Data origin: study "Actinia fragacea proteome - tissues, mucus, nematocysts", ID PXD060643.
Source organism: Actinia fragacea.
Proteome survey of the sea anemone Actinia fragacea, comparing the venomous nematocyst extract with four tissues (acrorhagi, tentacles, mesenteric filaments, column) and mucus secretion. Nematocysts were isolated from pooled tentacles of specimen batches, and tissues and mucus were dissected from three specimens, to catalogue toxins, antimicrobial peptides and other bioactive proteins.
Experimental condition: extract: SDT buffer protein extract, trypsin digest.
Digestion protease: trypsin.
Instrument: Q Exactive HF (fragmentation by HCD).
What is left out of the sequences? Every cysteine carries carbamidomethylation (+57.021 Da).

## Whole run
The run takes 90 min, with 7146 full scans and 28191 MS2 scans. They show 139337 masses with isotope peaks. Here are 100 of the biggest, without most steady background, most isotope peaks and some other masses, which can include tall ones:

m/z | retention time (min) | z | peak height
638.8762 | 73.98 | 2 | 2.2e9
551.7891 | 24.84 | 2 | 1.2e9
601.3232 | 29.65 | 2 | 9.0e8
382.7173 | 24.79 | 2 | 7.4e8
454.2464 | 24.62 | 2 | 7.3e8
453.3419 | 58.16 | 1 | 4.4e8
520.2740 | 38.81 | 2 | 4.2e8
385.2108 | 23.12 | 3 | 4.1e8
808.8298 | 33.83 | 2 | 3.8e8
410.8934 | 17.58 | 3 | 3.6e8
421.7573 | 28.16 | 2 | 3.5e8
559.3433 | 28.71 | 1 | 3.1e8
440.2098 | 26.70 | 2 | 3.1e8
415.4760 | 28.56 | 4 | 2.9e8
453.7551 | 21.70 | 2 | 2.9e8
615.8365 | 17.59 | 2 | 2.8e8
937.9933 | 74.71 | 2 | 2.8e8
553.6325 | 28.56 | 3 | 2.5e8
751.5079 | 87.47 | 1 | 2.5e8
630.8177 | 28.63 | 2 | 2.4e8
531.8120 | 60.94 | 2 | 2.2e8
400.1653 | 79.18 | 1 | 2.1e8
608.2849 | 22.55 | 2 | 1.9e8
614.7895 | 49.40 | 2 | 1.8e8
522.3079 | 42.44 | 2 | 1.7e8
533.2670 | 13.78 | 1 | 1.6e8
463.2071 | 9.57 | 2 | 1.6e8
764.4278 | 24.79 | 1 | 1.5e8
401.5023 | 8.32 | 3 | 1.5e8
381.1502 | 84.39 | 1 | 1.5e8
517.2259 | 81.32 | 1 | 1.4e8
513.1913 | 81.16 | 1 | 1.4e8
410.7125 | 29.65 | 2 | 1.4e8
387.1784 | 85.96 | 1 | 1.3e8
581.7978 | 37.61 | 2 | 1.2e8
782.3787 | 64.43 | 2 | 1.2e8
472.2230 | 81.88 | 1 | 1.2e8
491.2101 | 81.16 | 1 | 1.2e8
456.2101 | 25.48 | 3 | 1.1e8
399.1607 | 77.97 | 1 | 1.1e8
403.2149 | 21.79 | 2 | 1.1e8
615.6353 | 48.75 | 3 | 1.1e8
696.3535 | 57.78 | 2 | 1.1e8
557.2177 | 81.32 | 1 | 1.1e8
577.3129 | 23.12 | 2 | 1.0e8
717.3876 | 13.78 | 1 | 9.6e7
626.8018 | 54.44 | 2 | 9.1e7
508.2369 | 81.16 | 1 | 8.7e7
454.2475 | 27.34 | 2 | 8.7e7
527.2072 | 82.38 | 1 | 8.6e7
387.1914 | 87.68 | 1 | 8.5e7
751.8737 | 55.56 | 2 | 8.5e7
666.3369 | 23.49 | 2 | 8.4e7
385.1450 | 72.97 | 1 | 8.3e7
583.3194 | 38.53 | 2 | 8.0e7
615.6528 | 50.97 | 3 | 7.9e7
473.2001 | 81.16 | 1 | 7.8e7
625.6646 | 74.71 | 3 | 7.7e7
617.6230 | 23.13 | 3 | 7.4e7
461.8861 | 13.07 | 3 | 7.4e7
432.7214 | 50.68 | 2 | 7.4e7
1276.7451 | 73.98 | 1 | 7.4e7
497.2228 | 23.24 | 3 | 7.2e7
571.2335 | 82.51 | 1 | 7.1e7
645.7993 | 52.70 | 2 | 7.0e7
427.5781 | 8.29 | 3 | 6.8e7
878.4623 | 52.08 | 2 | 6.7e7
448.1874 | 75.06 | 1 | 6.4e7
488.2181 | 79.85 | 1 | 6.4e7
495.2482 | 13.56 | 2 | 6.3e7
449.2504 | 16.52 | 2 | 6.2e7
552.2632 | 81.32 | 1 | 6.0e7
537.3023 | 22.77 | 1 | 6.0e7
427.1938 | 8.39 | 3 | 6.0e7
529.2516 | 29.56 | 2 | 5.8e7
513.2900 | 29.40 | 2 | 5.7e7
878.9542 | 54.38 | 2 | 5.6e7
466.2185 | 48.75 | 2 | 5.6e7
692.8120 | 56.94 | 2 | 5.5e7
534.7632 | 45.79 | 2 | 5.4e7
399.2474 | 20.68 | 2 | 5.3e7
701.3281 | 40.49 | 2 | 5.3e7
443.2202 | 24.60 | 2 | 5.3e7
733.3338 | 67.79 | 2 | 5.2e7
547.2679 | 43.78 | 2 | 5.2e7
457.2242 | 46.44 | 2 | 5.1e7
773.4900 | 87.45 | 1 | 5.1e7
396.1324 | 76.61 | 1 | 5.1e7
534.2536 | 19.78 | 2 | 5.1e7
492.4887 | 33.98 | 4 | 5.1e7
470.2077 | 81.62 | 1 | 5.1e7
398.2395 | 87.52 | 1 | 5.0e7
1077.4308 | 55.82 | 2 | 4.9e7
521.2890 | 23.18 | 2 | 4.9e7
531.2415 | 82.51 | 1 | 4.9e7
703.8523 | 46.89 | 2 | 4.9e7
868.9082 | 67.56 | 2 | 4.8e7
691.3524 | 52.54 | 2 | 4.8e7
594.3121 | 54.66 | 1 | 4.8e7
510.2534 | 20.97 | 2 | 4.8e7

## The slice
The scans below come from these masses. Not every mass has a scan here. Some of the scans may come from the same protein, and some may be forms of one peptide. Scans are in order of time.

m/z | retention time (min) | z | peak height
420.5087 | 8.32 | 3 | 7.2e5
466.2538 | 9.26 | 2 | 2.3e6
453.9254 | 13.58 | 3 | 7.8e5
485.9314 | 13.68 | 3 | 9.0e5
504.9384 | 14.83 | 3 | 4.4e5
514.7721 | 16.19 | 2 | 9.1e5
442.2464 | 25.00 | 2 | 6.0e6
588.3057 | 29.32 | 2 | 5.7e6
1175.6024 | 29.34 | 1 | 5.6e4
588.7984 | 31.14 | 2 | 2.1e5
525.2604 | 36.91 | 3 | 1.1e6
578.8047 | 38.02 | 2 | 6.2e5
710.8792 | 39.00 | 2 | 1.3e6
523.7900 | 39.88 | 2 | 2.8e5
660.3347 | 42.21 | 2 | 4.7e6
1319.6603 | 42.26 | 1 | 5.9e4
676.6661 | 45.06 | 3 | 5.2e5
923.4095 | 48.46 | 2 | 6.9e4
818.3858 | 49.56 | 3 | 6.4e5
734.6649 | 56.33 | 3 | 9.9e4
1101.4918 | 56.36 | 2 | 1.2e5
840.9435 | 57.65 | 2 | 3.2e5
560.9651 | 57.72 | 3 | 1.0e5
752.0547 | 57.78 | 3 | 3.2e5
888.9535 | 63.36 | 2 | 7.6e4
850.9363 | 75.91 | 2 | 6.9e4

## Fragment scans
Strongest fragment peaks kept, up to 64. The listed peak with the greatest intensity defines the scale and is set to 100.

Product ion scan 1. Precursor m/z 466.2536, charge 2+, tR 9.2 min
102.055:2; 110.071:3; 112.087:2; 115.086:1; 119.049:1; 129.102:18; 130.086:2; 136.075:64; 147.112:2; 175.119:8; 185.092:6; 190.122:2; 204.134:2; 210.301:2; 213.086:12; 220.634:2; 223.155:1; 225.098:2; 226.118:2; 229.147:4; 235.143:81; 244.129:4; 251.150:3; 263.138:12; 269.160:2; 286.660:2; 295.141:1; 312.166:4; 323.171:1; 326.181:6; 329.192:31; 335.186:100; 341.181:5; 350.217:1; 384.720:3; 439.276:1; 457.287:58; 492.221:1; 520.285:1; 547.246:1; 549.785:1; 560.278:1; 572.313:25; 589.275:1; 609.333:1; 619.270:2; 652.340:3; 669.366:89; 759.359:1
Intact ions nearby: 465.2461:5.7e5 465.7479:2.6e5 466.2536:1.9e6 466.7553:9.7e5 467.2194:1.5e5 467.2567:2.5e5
Peptide call: YVPDKPGR (99%)
Interpreted peaks: immonium R-NH3 = 112.087, immonium Y = 136.075, y1+ = 175.119, int(PD-CO) = 185.092, int(PD) = 213.086, y4-NH3++ = 220.634, y4++ = 229.147, a2+ = 235.143, int(DK) = 244.129, b2+ = 263.138, y5++ = 286.660, y3-NH3+ = 312.166, y6-H2O++ = 326.181, y3+ = 329.192, y6++ = 335.186, int(PDK) = 341.181, y7++ = 384.720, y4-H2O+ = 439.276, y4+ = 457.287, y5+ = 572.313, y6-NH3+ = 652.340, y6+ = 669.366

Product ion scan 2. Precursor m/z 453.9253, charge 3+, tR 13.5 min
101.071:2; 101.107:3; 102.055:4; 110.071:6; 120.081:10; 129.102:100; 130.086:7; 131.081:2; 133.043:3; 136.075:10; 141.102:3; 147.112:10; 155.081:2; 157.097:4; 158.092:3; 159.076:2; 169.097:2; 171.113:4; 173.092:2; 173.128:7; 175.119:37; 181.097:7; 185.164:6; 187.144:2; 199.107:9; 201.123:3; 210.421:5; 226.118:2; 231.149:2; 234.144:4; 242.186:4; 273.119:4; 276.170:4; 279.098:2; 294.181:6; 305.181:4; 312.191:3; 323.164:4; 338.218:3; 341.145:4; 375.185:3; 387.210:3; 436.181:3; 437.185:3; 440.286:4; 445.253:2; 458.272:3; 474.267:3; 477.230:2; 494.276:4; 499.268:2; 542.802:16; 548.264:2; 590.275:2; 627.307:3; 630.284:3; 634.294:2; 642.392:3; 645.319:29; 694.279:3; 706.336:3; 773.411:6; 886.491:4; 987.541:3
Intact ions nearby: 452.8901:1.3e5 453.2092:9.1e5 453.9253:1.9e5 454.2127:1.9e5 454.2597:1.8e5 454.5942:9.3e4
Peptide call: FKPTIKPAGDASK (99%)
Interpreted peaks: immonium K = 101.107, immonium F = 120.081, y1-H2O+ = 129.102, y1-NH3+ = 130.086, y1+ = 147.112, int(PAG) = 226.118, y2+ = 234.144, b2+ = 276.170, b5++ = 294.181, y3+ = 305.181, int(PTI) = 312.191, y7++ = 323.164, int(PAGD) = 341.145, y8++ = 387.210, int(KPTI) = 440.286, b4+ = 474.267, y5+ = 477.230, y10++ = 494.276, y11++ = 542.802, y6+ = 548.264, y7-H2O+ = 627.307, y7+ = 645.319, y8+ = 773.411, y9+ = 886.491, y10+ = 987.541

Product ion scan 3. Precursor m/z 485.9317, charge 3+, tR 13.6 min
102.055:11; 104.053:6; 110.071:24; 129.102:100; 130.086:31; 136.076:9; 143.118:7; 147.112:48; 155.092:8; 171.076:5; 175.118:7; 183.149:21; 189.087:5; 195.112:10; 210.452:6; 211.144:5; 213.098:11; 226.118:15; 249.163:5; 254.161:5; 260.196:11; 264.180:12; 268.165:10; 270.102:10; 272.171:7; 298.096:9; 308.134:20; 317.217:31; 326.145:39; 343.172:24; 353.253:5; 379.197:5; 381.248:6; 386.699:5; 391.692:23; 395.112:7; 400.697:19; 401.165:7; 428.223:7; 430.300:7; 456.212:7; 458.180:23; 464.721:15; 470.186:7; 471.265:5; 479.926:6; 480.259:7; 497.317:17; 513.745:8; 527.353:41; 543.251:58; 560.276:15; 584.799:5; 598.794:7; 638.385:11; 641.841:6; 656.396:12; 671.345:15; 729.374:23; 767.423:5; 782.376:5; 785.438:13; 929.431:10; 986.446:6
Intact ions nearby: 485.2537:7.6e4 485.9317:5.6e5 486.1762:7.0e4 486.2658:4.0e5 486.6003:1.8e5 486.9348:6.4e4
Peptide call: RPSSDKEEPIGLK (99%)
Interpreted peaks: immonium E = 102.055, y1-H2O+ = 129.102, y1-NH3+ = 130.086, y1+ = 147.112, int(PI-CO) = 183.149, int(PI) = 211.144, b2+ = 254.161, y2+ = 260.196, y5++ = 264.180, int(PIG) = 268.165, y3+ = 317.217, int(PIGL) = 381.248, b7-H2O++ = 391.692, b7++ = 400.697, b4+ = 428.223, y4+ = 430.300, b8-H2O++ = 456.212, parent-H2O+++ = 479.926, parent-NH3+++ = 480.259, b9++ = 513.745, y5+ = 527.353, b5+ = 543.251, b11++ = 598.794, y6-H2O+ = 638.385, y6+ = 656.396, b6+ = 671.345, y7-H2O+ = 767.423, b7-H2O+ = 782.376, y7+ = 785.438, b8+ = 929.431

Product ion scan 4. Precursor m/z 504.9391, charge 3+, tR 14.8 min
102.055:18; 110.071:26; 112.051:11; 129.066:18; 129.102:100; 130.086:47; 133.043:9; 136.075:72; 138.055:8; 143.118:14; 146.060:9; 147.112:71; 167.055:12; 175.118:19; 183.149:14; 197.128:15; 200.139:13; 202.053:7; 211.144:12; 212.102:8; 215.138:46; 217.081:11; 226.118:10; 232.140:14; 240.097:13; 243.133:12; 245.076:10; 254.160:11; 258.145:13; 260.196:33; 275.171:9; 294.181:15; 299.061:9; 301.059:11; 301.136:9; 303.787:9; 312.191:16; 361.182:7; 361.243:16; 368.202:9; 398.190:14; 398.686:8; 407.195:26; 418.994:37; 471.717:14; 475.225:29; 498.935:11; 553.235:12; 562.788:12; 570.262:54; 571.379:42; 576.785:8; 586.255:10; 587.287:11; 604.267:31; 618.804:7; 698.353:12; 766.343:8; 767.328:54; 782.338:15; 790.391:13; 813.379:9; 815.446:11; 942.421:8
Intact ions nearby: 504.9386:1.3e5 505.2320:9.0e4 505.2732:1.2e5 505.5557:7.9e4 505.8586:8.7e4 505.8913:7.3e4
Peptide call: RPNSDKDEPLTLK (99%)
Interpreted peaks: immonium E = 102.055, y1-H2O+ = 129.102, y1-NH3+ = 130.086, y1+ = 147.112, b2+ = 254.160, y2+ = 260.196, int(PLT-H2O) = 294.181, int(PLT) = 312.191, y3+ = 361.243, b3+ = 368.202, b7-H2O++ = 398.190, b7-NH3++ = 398.686, b7++ = 407.195, b8++ = 471.717, parent-H2O+++ = 498.935, b5-NH3+ = 553.235, b5+ = 570.262, y5+ = 571.379, b10++ = 576.785, b6+ = 698.353, b7+ = 813.379, y7+ = 815.446, b8+ = 942.421

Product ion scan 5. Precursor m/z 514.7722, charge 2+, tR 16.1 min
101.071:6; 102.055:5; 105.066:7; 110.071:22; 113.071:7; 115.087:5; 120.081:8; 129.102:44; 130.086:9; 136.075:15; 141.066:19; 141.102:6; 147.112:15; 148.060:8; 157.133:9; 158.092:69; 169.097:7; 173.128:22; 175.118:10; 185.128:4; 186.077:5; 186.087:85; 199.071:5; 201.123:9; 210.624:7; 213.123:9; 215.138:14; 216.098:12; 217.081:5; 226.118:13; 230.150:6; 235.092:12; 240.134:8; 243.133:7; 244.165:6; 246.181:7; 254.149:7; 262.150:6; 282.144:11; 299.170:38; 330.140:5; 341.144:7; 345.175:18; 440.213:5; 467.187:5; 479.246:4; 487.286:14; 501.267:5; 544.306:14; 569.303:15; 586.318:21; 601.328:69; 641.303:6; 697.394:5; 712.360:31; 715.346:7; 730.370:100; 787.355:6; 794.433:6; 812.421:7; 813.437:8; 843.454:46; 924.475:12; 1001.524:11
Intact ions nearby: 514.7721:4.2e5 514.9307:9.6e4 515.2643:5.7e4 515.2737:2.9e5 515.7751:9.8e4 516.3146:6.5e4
Peptide call: NAIEGGPGSVK (99%)
Interpreted peaks: immonium E = 102.055, y1-H2O+ = 129.102, y1-NH3+ = 130.086, y1+ = 147.112, int(AI-CO) = 157.133, a2+ = 158.092, int(AI) = 185.128, b2+ = 186.087, int(IE-CO) = 215.138, int(IE) = 243.133, y2+ = 246.181, b3-NH3+ = 282.144, b3+ = 299.170, int(EGGP) = 341.144, y5+ = 487.286, y6+ = 544.306, y7+ = 601.328, y8-H2O+ = 712.360, y8+ = 730.370, y9+ = 843.454

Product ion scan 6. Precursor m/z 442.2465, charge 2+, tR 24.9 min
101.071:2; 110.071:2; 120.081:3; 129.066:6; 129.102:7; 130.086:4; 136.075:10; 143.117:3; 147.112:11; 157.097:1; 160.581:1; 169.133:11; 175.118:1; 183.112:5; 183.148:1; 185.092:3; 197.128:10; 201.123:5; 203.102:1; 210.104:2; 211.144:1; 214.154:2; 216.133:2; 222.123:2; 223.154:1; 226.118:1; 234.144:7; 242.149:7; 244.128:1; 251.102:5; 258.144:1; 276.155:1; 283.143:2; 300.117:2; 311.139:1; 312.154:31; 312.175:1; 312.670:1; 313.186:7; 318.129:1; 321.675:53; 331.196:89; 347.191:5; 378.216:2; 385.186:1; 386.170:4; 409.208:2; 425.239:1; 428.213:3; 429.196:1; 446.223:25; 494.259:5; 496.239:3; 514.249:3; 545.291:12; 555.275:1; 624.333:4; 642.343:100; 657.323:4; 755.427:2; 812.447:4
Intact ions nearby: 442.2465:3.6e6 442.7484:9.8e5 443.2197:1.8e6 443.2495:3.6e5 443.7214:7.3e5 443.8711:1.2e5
Peptide call: AGLPVDPSK (99%)
Interpreted peaks: a2+ = 101.071, b2+ = 129.066, y1-H2O+ = 129.102, y1-NH3+ = 130.086, y1+ = 147.112, int(PS-CO) = 157.097, int(PV-CO) = 169.133, int(LP-CO) = 183.148, int(PS) = 185.092, int(PV) = 197.128, int(LP) = 211.144, a3+ = 214.154, y2-H2O+ = 216.133, y2+ = 234.144, b3+ = 242.149, int(DPS) = 300.117, int(PVD) = 312.154, y6-H2O++ = 312.670, y3-H2O+ = 313.186, y6++ = 321.675, y3+ = 331.196, y7++ = 378.216, int(PVDP) = 409.208, int(LPVD) = 425.239, y4-H2O+ = 428.213, y4-NH3+ = 429.196, y4+ = 446.223, int(PVDPS) = 496.239, y5+ = 545.291, y6-H2O+ = 624.333, y6+ = 642.343, y7+ = 755.427, y8+ = 812.447

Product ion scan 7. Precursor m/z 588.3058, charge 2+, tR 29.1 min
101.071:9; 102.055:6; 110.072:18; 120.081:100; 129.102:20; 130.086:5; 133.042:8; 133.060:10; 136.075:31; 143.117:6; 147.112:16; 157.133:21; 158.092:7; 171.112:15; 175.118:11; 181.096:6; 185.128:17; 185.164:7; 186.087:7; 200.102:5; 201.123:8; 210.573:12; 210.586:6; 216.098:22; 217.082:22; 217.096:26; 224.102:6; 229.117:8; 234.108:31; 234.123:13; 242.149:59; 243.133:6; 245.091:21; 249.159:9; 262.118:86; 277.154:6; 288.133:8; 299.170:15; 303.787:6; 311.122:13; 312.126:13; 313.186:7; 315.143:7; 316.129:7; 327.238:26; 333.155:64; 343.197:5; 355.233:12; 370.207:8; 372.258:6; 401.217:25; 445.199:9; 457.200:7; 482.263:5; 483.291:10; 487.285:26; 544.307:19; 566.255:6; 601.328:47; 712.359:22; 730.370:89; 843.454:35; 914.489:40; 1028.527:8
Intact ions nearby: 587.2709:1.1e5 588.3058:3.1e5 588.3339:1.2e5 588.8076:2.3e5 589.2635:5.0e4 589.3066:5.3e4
Compared with scan 5, this peptide measures about 147.07 Da heavier. Shared peaks include that scan's y1+, y5+, y6+, y7+, y8+ and y9+. Shifted by that mass: that scan's b2+ to 333.155 (b3+ here).
Peptide call: FNAIEGGPGSVK (99%)
Interpreted peaks: immonium E = 102.055, immonium F = 120.081, y1-H2O+ = 129.102, y1-NH3+ = 130.086, y1+ = 147.112, int(AI-CO) = 157.133, int(NA-CO) = 158.092, int(AI) = 185.128, int(NA) = 186.087, a2+ = 234.123, int(IE) = 243.133, b2-NH3+ = 245.091, b2+ = 262.118, int(NAI) = 299.170, b3-H2O+ = 315.143, b3-NH3+ = 316.129, b3+ = 333.155, y5+ = 487.285, y6+ = 544.307, y7+ = 601.328, y8-H2O+ = 712.359, y8+ = 730.370, y9+ = 843.454, y10+ = 914.489, y11+ = 1028.527

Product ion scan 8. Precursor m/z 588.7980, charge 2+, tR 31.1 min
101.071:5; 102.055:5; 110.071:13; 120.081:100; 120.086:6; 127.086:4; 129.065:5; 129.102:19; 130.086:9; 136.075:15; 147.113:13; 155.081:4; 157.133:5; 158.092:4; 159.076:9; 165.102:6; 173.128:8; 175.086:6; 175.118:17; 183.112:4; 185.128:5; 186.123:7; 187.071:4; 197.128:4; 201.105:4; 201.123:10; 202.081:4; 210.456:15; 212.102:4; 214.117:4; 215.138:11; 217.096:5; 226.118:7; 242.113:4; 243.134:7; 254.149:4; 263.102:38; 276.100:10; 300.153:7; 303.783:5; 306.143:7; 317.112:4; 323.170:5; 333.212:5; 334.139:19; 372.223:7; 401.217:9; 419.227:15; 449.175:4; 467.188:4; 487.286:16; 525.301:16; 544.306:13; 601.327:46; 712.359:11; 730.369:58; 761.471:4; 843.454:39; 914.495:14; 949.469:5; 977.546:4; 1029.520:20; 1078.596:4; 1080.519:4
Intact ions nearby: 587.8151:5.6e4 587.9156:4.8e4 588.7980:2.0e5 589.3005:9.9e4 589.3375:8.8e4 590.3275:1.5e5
Against scan 7, the neutral mass is about 0.98 Da heavier. Recurring here: scan 7's y1+, y5+, y6+, y7+, y8+, y9+ and y10+. Moved by the same mass: scan 7's b2+ to 263.102, b3+ to 334.139, y11+ to 1029.520.
Peptide call: FN[+0.9840]AIEGGPGSVK (99%)
Interpreted peaks: immonium E = 102.055, immonium F = 120.081, int(GP-CO) = 127.086, y1-H2O+ = 129.102, y1-NH3+ = 130.086, y1+ = 147.113, int(GP) = 155.081, int(AI-CO) = 157.133, int(N[+0.9840]A-CO) = 159.076, int(AI) = 185.128, int(N[+0.9840]A) = 187.071, int(GGP) = 212.102, int(IE-CO) = 215.138, int(PGS) = 242.113, int(IE) = 243.134, b2+ = 263.102, int(N[+0.9840]AI) = 300.153, a3+ = 306.143, b3-NH3+ = 317.112, y3+ = 333.212, b3+ = 334.139, y4-H2O+ = 372.223, y5+ = 487.286, y6+ = 544.306, y7+ = 601.327, y8-H2O+ = 712.359, y8+ = 730.369, y9+ = 843.454, y10+ = 914.495, y11+ = 1029.520

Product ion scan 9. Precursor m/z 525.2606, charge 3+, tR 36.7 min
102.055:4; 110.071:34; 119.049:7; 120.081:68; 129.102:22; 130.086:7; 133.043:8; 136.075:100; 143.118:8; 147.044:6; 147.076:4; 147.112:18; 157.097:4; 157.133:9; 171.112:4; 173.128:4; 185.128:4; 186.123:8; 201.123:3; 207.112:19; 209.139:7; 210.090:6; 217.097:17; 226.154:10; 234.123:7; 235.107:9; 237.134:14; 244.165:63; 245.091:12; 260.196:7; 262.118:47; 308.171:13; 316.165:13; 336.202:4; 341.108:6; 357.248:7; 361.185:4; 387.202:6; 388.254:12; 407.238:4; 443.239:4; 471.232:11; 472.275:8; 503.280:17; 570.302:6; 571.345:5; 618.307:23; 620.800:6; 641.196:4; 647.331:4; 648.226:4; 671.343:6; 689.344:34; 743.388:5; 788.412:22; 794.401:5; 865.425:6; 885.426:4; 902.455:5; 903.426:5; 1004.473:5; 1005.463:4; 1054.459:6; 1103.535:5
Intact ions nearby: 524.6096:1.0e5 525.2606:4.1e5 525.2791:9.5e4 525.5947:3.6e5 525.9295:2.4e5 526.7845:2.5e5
Peptide call: YAVHVTCGDVDIPK (99%)
Interpreted peaks: immonium H = 110.071, y1-H2O+ = 129.102, y1-NH3+ = 130.086, immonium C(cam) = 133.043, immonium Y = 136.075, int(AV-CO) = 143.118, y1+ = 147.112, int(AV) = 171.112, int(VT-CO) = 173.128, int(VT) = 201.123, a2+ = 207.112, int(VH-CO) = 209.139, b2-H2O+ = 217.097, y2-H2O+ = 226.154, b2+ = 235.107, int(VH) = 237.134, y2+ = 244.165, int(AVH) = 308.171, b3-H2O+ = 316.165, int(VHV) = 336.202, y3+ = 357.248, int(AVHV) = 407.238, a4+ = 443.239, b4+ = 471.232, y4+ = 472.275, b5+ = 570.302, y5+ = 571.345, y11++ = 620.800, b6+ = 671.343, y7+ = 743.388, y8+ = 903.426, y9+ = 1004.473, y10+ = 1103.535

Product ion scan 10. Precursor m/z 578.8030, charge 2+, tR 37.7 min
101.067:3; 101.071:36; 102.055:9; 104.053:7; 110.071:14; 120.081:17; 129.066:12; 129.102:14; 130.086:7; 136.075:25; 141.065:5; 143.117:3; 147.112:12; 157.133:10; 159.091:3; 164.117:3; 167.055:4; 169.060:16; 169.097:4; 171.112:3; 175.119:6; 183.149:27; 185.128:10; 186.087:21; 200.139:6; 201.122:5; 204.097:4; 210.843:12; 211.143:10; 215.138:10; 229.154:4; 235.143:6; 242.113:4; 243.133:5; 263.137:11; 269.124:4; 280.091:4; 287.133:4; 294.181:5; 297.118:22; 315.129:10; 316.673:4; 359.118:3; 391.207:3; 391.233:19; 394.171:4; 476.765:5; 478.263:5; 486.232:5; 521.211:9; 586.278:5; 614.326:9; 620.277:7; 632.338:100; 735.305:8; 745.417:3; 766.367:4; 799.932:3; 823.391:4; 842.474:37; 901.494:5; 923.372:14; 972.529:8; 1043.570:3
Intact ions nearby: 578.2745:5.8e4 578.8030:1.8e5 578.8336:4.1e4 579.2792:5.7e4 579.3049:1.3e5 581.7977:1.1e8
Peptide call: EGQPIPGSPFK (99%)
Interpreted peaks: immonium Q = 101.071, a1+ = 102.055, immonium F = 120.081, y1-H2O+ = 129.102, y1-NH3+ = 130.086, y1+ = 147.112, b2-H2O+ = 169.060, int(PI-CO) = 183.149, int(GQ) = 186.087, int(PI) = 211.143, int(PGS) = 242.113, a3+ = 287.133, y2+ = 294.181, b3-H2O+ = 297.118, b3+ = 315.129, y6++ = 316.673, y3+ = 391.233, b4-H2O+ = 394.171, y9-H2O++ = 476.765, y4+ = 478.263, int(PGSPF) = 486.232, y6-H2O+ = 614.326, y6+ = 632.338, y7+ = 745.417, b8+ = 766.367, y8+ = 842.474

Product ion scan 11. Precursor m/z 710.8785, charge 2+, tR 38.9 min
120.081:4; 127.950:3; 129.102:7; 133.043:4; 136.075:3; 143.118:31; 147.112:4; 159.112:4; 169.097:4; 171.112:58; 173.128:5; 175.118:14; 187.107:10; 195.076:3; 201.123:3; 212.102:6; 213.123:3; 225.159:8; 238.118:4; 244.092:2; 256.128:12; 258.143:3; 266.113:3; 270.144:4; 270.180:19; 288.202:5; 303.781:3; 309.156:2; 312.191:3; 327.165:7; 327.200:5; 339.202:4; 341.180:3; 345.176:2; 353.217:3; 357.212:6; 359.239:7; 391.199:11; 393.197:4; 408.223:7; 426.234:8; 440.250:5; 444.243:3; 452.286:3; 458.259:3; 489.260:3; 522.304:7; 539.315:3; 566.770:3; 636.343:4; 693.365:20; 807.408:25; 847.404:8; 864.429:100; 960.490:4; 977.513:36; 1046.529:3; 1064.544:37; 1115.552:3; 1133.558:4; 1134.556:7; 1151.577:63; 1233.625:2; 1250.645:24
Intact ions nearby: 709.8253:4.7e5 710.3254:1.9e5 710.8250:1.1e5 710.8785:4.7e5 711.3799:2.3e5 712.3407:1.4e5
Peptide call: AVVSSLGNGNYAIR (99%)
Interpreted peaks: immonium Y = 136.075, a2+ = 143.118, int(VS-CO) = 159.112, int(VS-H2O) = 169.097, b2+ = 171.112, int(SL-CO) = 173.128, y1+ = 175.118, int(VS) = 187.107, int(SL) = 201.123, int(SLG) = 258.143, b3+ = 270.180, y2+ = 288.202, b4-H2O+ = 339.202, int(SSLG) = 345.176, b4+ = 357.212, y3+ = 359.239, b5-H2O+ = 426.234, b5+ = 444.243, y9++ = 489.260, y4+ = 522.304, b6-H2O+ = 539.315, y5+ = 636.343, y6+ = 693.365, y7+ = 807.408, y8-NH3+ = 847.404, y8+ = 864.429, y9-NH3+ = 960.490, y9+ = 977.513, y10-H2O+ = 1046.529, y10+ = 1064.544, b12-H2O+ = 1115.552, b12+ = 1133.558, y11-NH3+ = 1134.556, y11+ = 1151.577, y12-NH3+ = 1233.625, y12+ = 1250.645

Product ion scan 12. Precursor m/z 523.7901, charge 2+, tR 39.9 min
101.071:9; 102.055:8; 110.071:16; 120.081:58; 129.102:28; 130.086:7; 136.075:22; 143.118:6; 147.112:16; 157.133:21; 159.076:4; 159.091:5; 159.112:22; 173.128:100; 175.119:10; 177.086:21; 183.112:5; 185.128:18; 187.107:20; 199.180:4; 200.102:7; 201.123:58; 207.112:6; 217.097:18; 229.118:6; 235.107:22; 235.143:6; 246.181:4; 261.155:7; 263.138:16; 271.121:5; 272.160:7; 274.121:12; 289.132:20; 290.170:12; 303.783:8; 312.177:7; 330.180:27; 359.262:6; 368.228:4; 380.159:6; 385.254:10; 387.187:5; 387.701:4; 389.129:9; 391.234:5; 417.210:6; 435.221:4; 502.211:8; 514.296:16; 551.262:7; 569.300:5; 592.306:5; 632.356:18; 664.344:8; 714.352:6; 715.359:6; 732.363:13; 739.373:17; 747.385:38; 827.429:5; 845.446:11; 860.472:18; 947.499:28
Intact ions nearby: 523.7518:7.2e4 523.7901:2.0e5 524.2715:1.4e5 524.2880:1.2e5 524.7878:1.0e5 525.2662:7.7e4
Peptide call: VSIDASDIVK (99%)
Interpreted peaks: y1-H2O+ = 129.102, y1-NH3+ = 130.086, y1+ = 147.112, a2+ = 159.112, b2+ = 187.107, y2+ = 246.181, y5-H2O++ = 272.160, y3+ = 359.262, y6+ = 632.356, y7+ = 747.385, y8+ = 860.472, y9+ = 947.499

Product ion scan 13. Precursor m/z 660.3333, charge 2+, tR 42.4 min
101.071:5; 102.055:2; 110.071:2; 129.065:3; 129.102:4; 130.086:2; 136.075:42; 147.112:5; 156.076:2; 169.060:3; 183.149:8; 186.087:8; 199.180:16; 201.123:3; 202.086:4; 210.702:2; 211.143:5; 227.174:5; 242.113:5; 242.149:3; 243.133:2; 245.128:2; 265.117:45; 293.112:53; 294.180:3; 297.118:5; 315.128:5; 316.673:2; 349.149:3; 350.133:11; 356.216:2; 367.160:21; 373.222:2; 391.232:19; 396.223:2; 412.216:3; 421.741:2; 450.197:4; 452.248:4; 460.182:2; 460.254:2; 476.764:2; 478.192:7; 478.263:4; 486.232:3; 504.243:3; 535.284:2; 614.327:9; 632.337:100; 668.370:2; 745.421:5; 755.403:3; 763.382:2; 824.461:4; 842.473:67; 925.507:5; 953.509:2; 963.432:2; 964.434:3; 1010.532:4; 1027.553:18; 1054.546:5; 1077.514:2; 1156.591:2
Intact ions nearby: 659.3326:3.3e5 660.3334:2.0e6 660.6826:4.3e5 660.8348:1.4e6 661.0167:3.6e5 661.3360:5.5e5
Compared with scan 10, this peptide measures about 163.06 Da heavier. Recurring here: scan 10's y1+, y2+, y3+, y4+, y6+, y6++, y7+ and y8+. Moved by the same mass: scan 10's b3+ to 478.192 (b4+ here).
Peptide call: YEGQPIPGSPFK (99%)
Interpreted peaks: immonium Q = 101.071, immonium E = 102.055, y1-H2O+ = 129.102, y1-NH3+ = 130.086, immonium Y = 136.075, y1+ = 147.112, int(PI-CO) = 183.149, int(GQ) = 186.087, int(PI) = 211.143, int(PGS) = 242.113, int(PF) = 245.128, a2+ = 265.117, b2+ = 293.112, y2+ = 294.180, int(EGQ-H2O) = 297.118, int(EGQ) = 315.128, y6++ = 316.673, b3+ = 350.133, y3-H2O+ = 373.222, y3+ = 391.232, int(GQPI) = 396.223, y8++ = 421.741, a4+ = 450.197, int(PIPGS) = 452.248, b4-H2O+ = 460.182, y4-H2O+ = 460.254, y9-H2O++ = 476.764, b4+ = 478.192, y4+ = 478.263, int(PGSPF) = 486.232, y5+ = 535.284, y6-H2O+ = 614.327, y6+ = 632.337, y7+ = 745.421, y8-H2O+ = 824.461, y8+ = 842.473, y9-NH3+ = 953.509, y10-NH3+ = 1010.532, y10+ = 1027.553, y11+ = 1156.591

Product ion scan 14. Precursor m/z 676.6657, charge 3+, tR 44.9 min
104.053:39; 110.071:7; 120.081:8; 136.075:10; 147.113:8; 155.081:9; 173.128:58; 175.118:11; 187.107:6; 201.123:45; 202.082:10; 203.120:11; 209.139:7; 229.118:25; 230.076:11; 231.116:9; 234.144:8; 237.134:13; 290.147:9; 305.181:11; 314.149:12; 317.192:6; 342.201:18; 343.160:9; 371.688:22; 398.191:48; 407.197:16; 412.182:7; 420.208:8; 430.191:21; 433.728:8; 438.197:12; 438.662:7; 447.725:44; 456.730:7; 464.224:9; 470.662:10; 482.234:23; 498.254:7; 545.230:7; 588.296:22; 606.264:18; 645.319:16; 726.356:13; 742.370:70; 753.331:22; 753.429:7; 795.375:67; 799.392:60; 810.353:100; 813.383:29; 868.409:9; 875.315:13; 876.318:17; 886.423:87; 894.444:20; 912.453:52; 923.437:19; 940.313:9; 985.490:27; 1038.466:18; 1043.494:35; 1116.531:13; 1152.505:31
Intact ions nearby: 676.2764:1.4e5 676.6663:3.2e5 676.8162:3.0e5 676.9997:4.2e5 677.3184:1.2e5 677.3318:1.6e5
Peptide call: HVTGSPFSVMVSGPGPADASK (99%)
Interpreted peaks: immonium M = 104.053, immonium H = 110.071, immonium F = 120.081, y1+ = 147.113, int(GP) = 155.081, int(VT-CO) = 173.128, int(SV) = 187.107, int(VT) = 201.123, int(VM-CO) = 203.120, a2+ = 209.139, int(VM) = 231.116, y2+ = 234.144, b2+ = 237.134, b6++ = 290.147, y3+ = 305.181, int(TGSP) = 343.160, y8++ = 371.688, b8-H2O++ = 398.191, b8++ = 407.197, y4+ = 420.208, int(PGPAD) = 438.197, b9-H2O++ = 447.725, b9++ = 456.730, b5-H2O+ = 464.224, b5+ = 482.234, y6+ = 588.296, y7+ = 645.319, b7+ = 726.356, y8+ = 742.370, b8-H2O+ = 795.375, y9+ = 799.392, b8+ = 813.383, y10-H2O+ = 868.409, y10+ = 886.423, b9-H2O+ = 894.444, b9+ = 912.453, y11+ = 985.490, b10+ = 1043.494, y12+ = 1116.531

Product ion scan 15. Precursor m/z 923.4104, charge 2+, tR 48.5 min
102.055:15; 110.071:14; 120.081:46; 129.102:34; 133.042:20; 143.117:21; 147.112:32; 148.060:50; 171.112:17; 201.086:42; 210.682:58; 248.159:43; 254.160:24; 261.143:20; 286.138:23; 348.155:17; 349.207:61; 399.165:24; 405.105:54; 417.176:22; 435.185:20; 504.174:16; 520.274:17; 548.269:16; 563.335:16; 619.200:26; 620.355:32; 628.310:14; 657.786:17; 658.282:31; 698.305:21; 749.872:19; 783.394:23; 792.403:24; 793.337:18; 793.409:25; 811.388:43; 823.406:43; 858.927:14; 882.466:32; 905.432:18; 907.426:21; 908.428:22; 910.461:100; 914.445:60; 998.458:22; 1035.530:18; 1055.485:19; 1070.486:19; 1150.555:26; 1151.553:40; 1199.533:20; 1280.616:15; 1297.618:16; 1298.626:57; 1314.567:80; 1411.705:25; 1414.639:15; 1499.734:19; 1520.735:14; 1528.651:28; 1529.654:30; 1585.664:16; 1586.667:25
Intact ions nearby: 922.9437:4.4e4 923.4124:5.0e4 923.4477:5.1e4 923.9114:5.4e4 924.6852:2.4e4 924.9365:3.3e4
Peptide call: RPGEEEIVCEDVDGLE (99%)
Interpreted peaks: immonium E = 102.055, immonium C(cam) = 133.042, y1+ = 148.060, b2+ = 254.160, y2+ = 261.143, int(DGL) = 286.138, int(CED) = 405.105, int(VCED) = 504.174, b11++ = 657.786, b6+ = 698.305, a7+ = 783.394, b14++ = 793.337, b7+ = 811.388, a8+ = 882.466, b8+ = 910.461, b9+ = 1070.486, b10+ = 1199.533, b11+ = 1314.567, b13+ = 1528.651, b13+ iso1 = 1529.654, b14+ = 1585.664, b14+ iso1 = 1586.667

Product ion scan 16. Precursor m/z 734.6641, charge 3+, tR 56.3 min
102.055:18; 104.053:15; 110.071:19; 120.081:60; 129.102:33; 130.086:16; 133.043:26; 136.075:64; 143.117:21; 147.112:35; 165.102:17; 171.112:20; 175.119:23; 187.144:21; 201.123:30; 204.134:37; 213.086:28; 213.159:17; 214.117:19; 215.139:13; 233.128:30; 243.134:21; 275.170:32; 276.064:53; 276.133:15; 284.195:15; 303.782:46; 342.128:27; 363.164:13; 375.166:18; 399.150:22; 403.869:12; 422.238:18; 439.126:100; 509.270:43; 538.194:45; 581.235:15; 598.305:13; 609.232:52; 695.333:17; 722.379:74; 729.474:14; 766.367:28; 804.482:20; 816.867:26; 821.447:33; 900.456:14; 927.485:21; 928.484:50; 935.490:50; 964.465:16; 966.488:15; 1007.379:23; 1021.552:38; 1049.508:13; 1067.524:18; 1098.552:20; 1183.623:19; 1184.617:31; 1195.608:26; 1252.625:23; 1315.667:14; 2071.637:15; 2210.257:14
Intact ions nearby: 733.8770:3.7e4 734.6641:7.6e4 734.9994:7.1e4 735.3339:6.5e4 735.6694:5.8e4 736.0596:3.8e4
Peptide call: CDYVAPDEGPYNVNVSFAGK (99%)
Interpreted peaks: immonium E = 102.055, immonium F = 120.081, y1-H2O+ = 129.102, y1-NH3+ = 130.086, a1+ = 133.043, immonium Y = 136.075, int(VA-CO) = 143.117, y1+ = 147.112, int(VA) = 171.112, y2+ = 204.134, int(PD) = 213.086, int(NV) = 214.117, y3+ = 275.170, b2+ = 276.064, int(FAG) = 276.133, int(PDE) = 342.128, int(SFAG) = 363.164, int(PYN) = 375.166, int(PDEG) = 399.150, y4+ = 422.238, b3+ = 439.126, y5+ = 509.270, b4+ = 538.194, a5+ = 581.235, y11++ = 598.305, b5+ = 609.232, y7+ = 722.379, y8+ = 821.447, y9+ = 935.490, b9+ = 1007.379, y10+ = 1098.552, y11+ = 1195.608, y12+ = 1252.625

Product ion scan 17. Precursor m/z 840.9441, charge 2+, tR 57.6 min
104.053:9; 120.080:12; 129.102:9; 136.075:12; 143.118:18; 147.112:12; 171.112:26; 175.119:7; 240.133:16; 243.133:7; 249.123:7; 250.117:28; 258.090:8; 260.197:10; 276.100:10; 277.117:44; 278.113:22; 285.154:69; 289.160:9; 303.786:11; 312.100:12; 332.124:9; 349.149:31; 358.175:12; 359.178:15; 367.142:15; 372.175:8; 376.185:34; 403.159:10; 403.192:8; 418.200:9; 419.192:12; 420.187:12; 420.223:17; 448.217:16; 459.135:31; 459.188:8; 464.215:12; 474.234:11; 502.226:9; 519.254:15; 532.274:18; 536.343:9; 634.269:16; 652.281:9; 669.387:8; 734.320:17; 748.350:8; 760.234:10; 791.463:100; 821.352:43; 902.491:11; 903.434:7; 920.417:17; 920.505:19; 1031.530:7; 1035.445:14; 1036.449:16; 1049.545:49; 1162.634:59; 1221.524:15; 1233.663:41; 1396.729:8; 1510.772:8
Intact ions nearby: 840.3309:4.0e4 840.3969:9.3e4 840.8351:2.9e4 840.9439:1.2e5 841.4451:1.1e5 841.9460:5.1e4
Peptide call: AVNYALEEPGTYILK (99%)
Interpreted peaks: y1-H2O+ = 129.102, immonium Y = 136.075, a2+ = 143.118, y1+ = 147.112, b2+ = 171.112, int(LE) = 243.133, int(NY-CO) = 250.117, y2+ = 260.197, int(NY) = 278.113, b3+ = 285.154, int(NYA) = 349.149, int(LEE) = 372.175, int(PGTY) = 419.192, a4+ = 420.223, b4+ = 448.217, b5-NH3+ = 502.226, b5+ = 519.254, int(PGTYI) = 532.274, y4+ = 536.343, y7+ = 791.463, y8-H2O+ = 902.491, y8+ = 920.505, y9-H2O+ = 1031.530, y9+ = 1049.545, y10+ = 1162.634, y11+ = 1233.663, y12+ = 1396.729, y13+ = 1510.772

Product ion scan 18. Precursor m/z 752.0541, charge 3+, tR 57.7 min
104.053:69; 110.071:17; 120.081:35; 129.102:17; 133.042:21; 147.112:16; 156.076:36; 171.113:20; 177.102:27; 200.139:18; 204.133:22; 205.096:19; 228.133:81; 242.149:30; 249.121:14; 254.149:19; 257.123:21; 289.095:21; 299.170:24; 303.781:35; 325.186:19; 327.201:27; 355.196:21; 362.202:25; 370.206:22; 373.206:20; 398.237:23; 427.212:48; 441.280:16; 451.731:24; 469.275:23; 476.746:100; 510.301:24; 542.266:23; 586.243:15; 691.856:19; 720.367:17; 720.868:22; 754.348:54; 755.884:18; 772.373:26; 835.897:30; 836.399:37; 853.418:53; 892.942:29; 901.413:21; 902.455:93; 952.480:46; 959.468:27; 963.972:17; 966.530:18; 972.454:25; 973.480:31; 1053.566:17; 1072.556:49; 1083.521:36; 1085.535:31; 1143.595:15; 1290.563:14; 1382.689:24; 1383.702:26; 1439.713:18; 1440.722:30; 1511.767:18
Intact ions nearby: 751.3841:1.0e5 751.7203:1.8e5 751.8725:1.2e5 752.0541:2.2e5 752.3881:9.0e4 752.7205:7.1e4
Peptide call: HVEGSPFVVMVVAPESSNAIGK (90%)
Interpreted peaks: immonium M = 104.053, immonium H = 110.071, immonium F = 120.081, y1-H2O+ = 129.102, y1+ = 147.112, y2+ = 204.133, int(AIG) = 242.149, int(NAI) = 299.170, b8++ = 427.212, y9++ = 451.731, b9++ = 476.746, b10++ = 542.266, int(PESSNA) = 586.243, b7+ = 754.348, b8+ = 853.418, y9+ = 902.455, b9+ = 952.480, y10+ = 973.480, y11+ = 1072.556, b10+ = 1083.521

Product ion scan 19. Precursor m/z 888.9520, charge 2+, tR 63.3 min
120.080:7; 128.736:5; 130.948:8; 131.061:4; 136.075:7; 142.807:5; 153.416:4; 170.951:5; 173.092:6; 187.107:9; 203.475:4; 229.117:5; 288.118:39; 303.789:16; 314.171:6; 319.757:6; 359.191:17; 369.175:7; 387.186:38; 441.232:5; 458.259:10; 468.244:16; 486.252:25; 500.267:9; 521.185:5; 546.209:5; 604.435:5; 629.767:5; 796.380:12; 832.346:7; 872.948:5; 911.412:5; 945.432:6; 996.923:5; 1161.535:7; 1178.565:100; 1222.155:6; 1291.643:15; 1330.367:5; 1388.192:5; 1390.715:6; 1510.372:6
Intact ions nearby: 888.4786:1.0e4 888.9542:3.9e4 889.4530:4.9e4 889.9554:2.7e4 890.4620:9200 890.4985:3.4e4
Peptide call: TADVVIPGLDNYGDLSK (90%)
Interpreted peaks: immonium Y = 136.075, b2+ = 173.092, int(LD) = 229.117, b3+ = 288.118, int(DVV) = 314.171, a4+ = 359.191, b4-H2O+ = 369.175, b4+ = 387.186, a5+ = 458.259, b5-H2O+ = 468.244, b5+ = 486.252, y7+ = 796.380, y8+ = 911.412, y11-NH3+ = 1161.535, y11+ = 1178.565, y12+ = 1291.643, y13+ = 1390.715

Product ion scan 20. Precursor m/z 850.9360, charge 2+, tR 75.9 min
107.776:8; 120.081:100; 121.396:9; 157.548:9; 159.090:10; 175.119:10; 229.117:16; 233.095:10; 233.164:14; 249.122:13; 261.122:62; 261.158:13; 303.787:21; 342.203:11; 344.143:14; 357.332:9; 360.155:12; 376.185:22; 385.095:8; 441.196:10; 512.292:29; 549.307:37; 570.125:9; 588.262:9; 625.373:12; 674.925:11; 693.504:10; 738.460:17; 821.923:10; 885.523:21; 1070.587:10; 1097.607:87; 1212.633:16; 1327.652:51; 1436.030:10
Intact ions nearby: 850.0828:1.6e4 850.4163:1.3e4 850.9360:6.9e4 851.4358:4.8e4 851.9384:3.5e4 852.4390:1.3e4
Peptide call: [+42.0106]-AFLDDPDFLISHIR (99%)
Interpreted peaks: immonium F = 120.081, y1+ = 175.119, int(LD) = 229.117, int(FL-CO) = 233.164, b2+ = 261.122, int(FL) = 261.158, int(LDD) = 344.143, int(PDF) = 360.155, int(FLD) = 376.185, int(LDDP) = 441.196, y4+ = 512.292, y9++ = 549.307, y5+ = 625.373, y6+ = 738.460, y7+ = 885.523, y9+ = 1097.607, y10+ = 1212.633, y11+ = 1327.652

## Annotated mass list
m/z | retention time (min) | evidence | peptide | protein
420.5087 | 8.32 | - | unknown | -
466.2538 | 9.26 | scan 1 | YVPDKPGR | Filamin-A-like (A0A6P8IWE9)
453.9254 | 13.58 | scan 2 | FKPTIKPAGDASK | Filamin-A-like (A0A6P8IWE9)
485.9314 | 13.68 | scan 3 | RPSSDKEEPIGLK | Filamin-A-like (A0A6P8IWE9)
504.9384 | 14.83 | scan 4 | RPNSDKDEPLTLK | Filamin-A-like (A0A6P8IWE9)
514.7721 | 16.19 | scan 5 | NAIEGGPGSVK | Filamin-A-like (A0A6P8IWE9)
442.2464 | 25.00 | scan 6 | AGLPVDPSK | Filamin-A-like (A0A6P8IWE9)
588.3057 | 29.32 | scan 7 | FNAIEGGPGSVK | Filamin-A-like (A0A6P8IWE9)
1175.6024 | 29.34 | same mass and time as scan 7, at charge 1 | FNAIEGGPGSVK | Filamin-A-like (A0A6P8IWE9)
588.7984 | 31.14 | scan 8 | FN[+0.9840]AIEGGPGSVK | Filamin-A-like (A0A6P8IWE9)
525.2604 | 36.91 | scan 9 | YAVHVTCGDVDIPK | Filamin-A-like (A0A6P8IWE9)
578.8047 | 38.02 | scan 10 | EGQPIPGSPFK | Filamin-A-like (A0A6P8IWE9)
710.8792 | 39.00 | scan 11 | AVVSSLGNGNYAIR | Filamin-A-like (A0A6P8IWE9)
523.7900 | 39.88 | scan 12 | VSIDASDIVK | Filamin-A-like (A0A6P8IWE9)
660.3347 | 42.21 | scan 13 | YEGQPIPGSPFK | Filamin-A-like (A0A6P8IWE9)
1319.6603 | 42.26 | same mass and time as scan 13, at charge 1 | YEGQPIPGSPFK | Filamin-A-like (A0A6P8IWE9)
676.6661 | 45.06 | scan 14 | HVTGSPFSVMVSGPGPADASK | Filamin-A-like (A0A6P8IWE9)
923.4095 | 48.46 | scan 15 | RPGEEEIVCEDVDGLE | Filamin-A-like (A0A6P8IWE9)
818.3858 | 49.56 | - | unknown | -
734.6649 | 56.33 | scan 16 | CDYVAPDEGPYNVNVSFAGK | Filamin-A-like (A0A6P8IWE9)
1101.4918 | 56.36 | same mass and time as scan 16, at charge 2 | CDYVAPDEGPYNVNVSFAGK | Filamin-A-like (A0A6P8IWE9)
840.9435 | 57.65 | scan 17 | AVNYALEEPGTYILK | Filamin-A-like (A0A6P8IWE9)
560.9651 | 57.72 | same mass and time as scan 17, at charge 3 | AVNYALEEPGTYILK | Filamin-A-like (A0A6P8IWE9)
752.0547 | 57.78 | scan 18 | HVEGSPFVVMVVAPESSNAIGK | Filamin-A-like (A0A6P8IWE9)
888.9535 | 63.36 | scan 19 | TADVVIPGLDNYGDLSK | Filamin-A-like (A0A6P8IWE9)
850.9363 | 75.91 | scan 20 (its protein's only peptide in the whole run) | [+42.0106]-AFLDDPDFLISHIR | Target of rapamycin complex 2 subunit MAPKAP1 (A0A6P8IJE0) (rests on one peptide)

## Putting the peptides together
- Scans 1, 2, 3, 4, 5, 6, 7, 8, 9, 10, 11, 12, 13, 14, 15, 16, 17, 18 and 19: 18 peptides of Filamin-A-like (LOC116305872, A0A6P8IWE9, Actinia tenebrosa). These scans cover residues 103-112, 627-640, 1002-1021, 1220-1228, 1387-1394, 1411-1423, 1597-1620, 1809-1825, 1921-1933, 2101-2113, 2229-2250, 2317-2337, 2424-2439, 2683-2696 and 2892-2906 of its 2923 residues.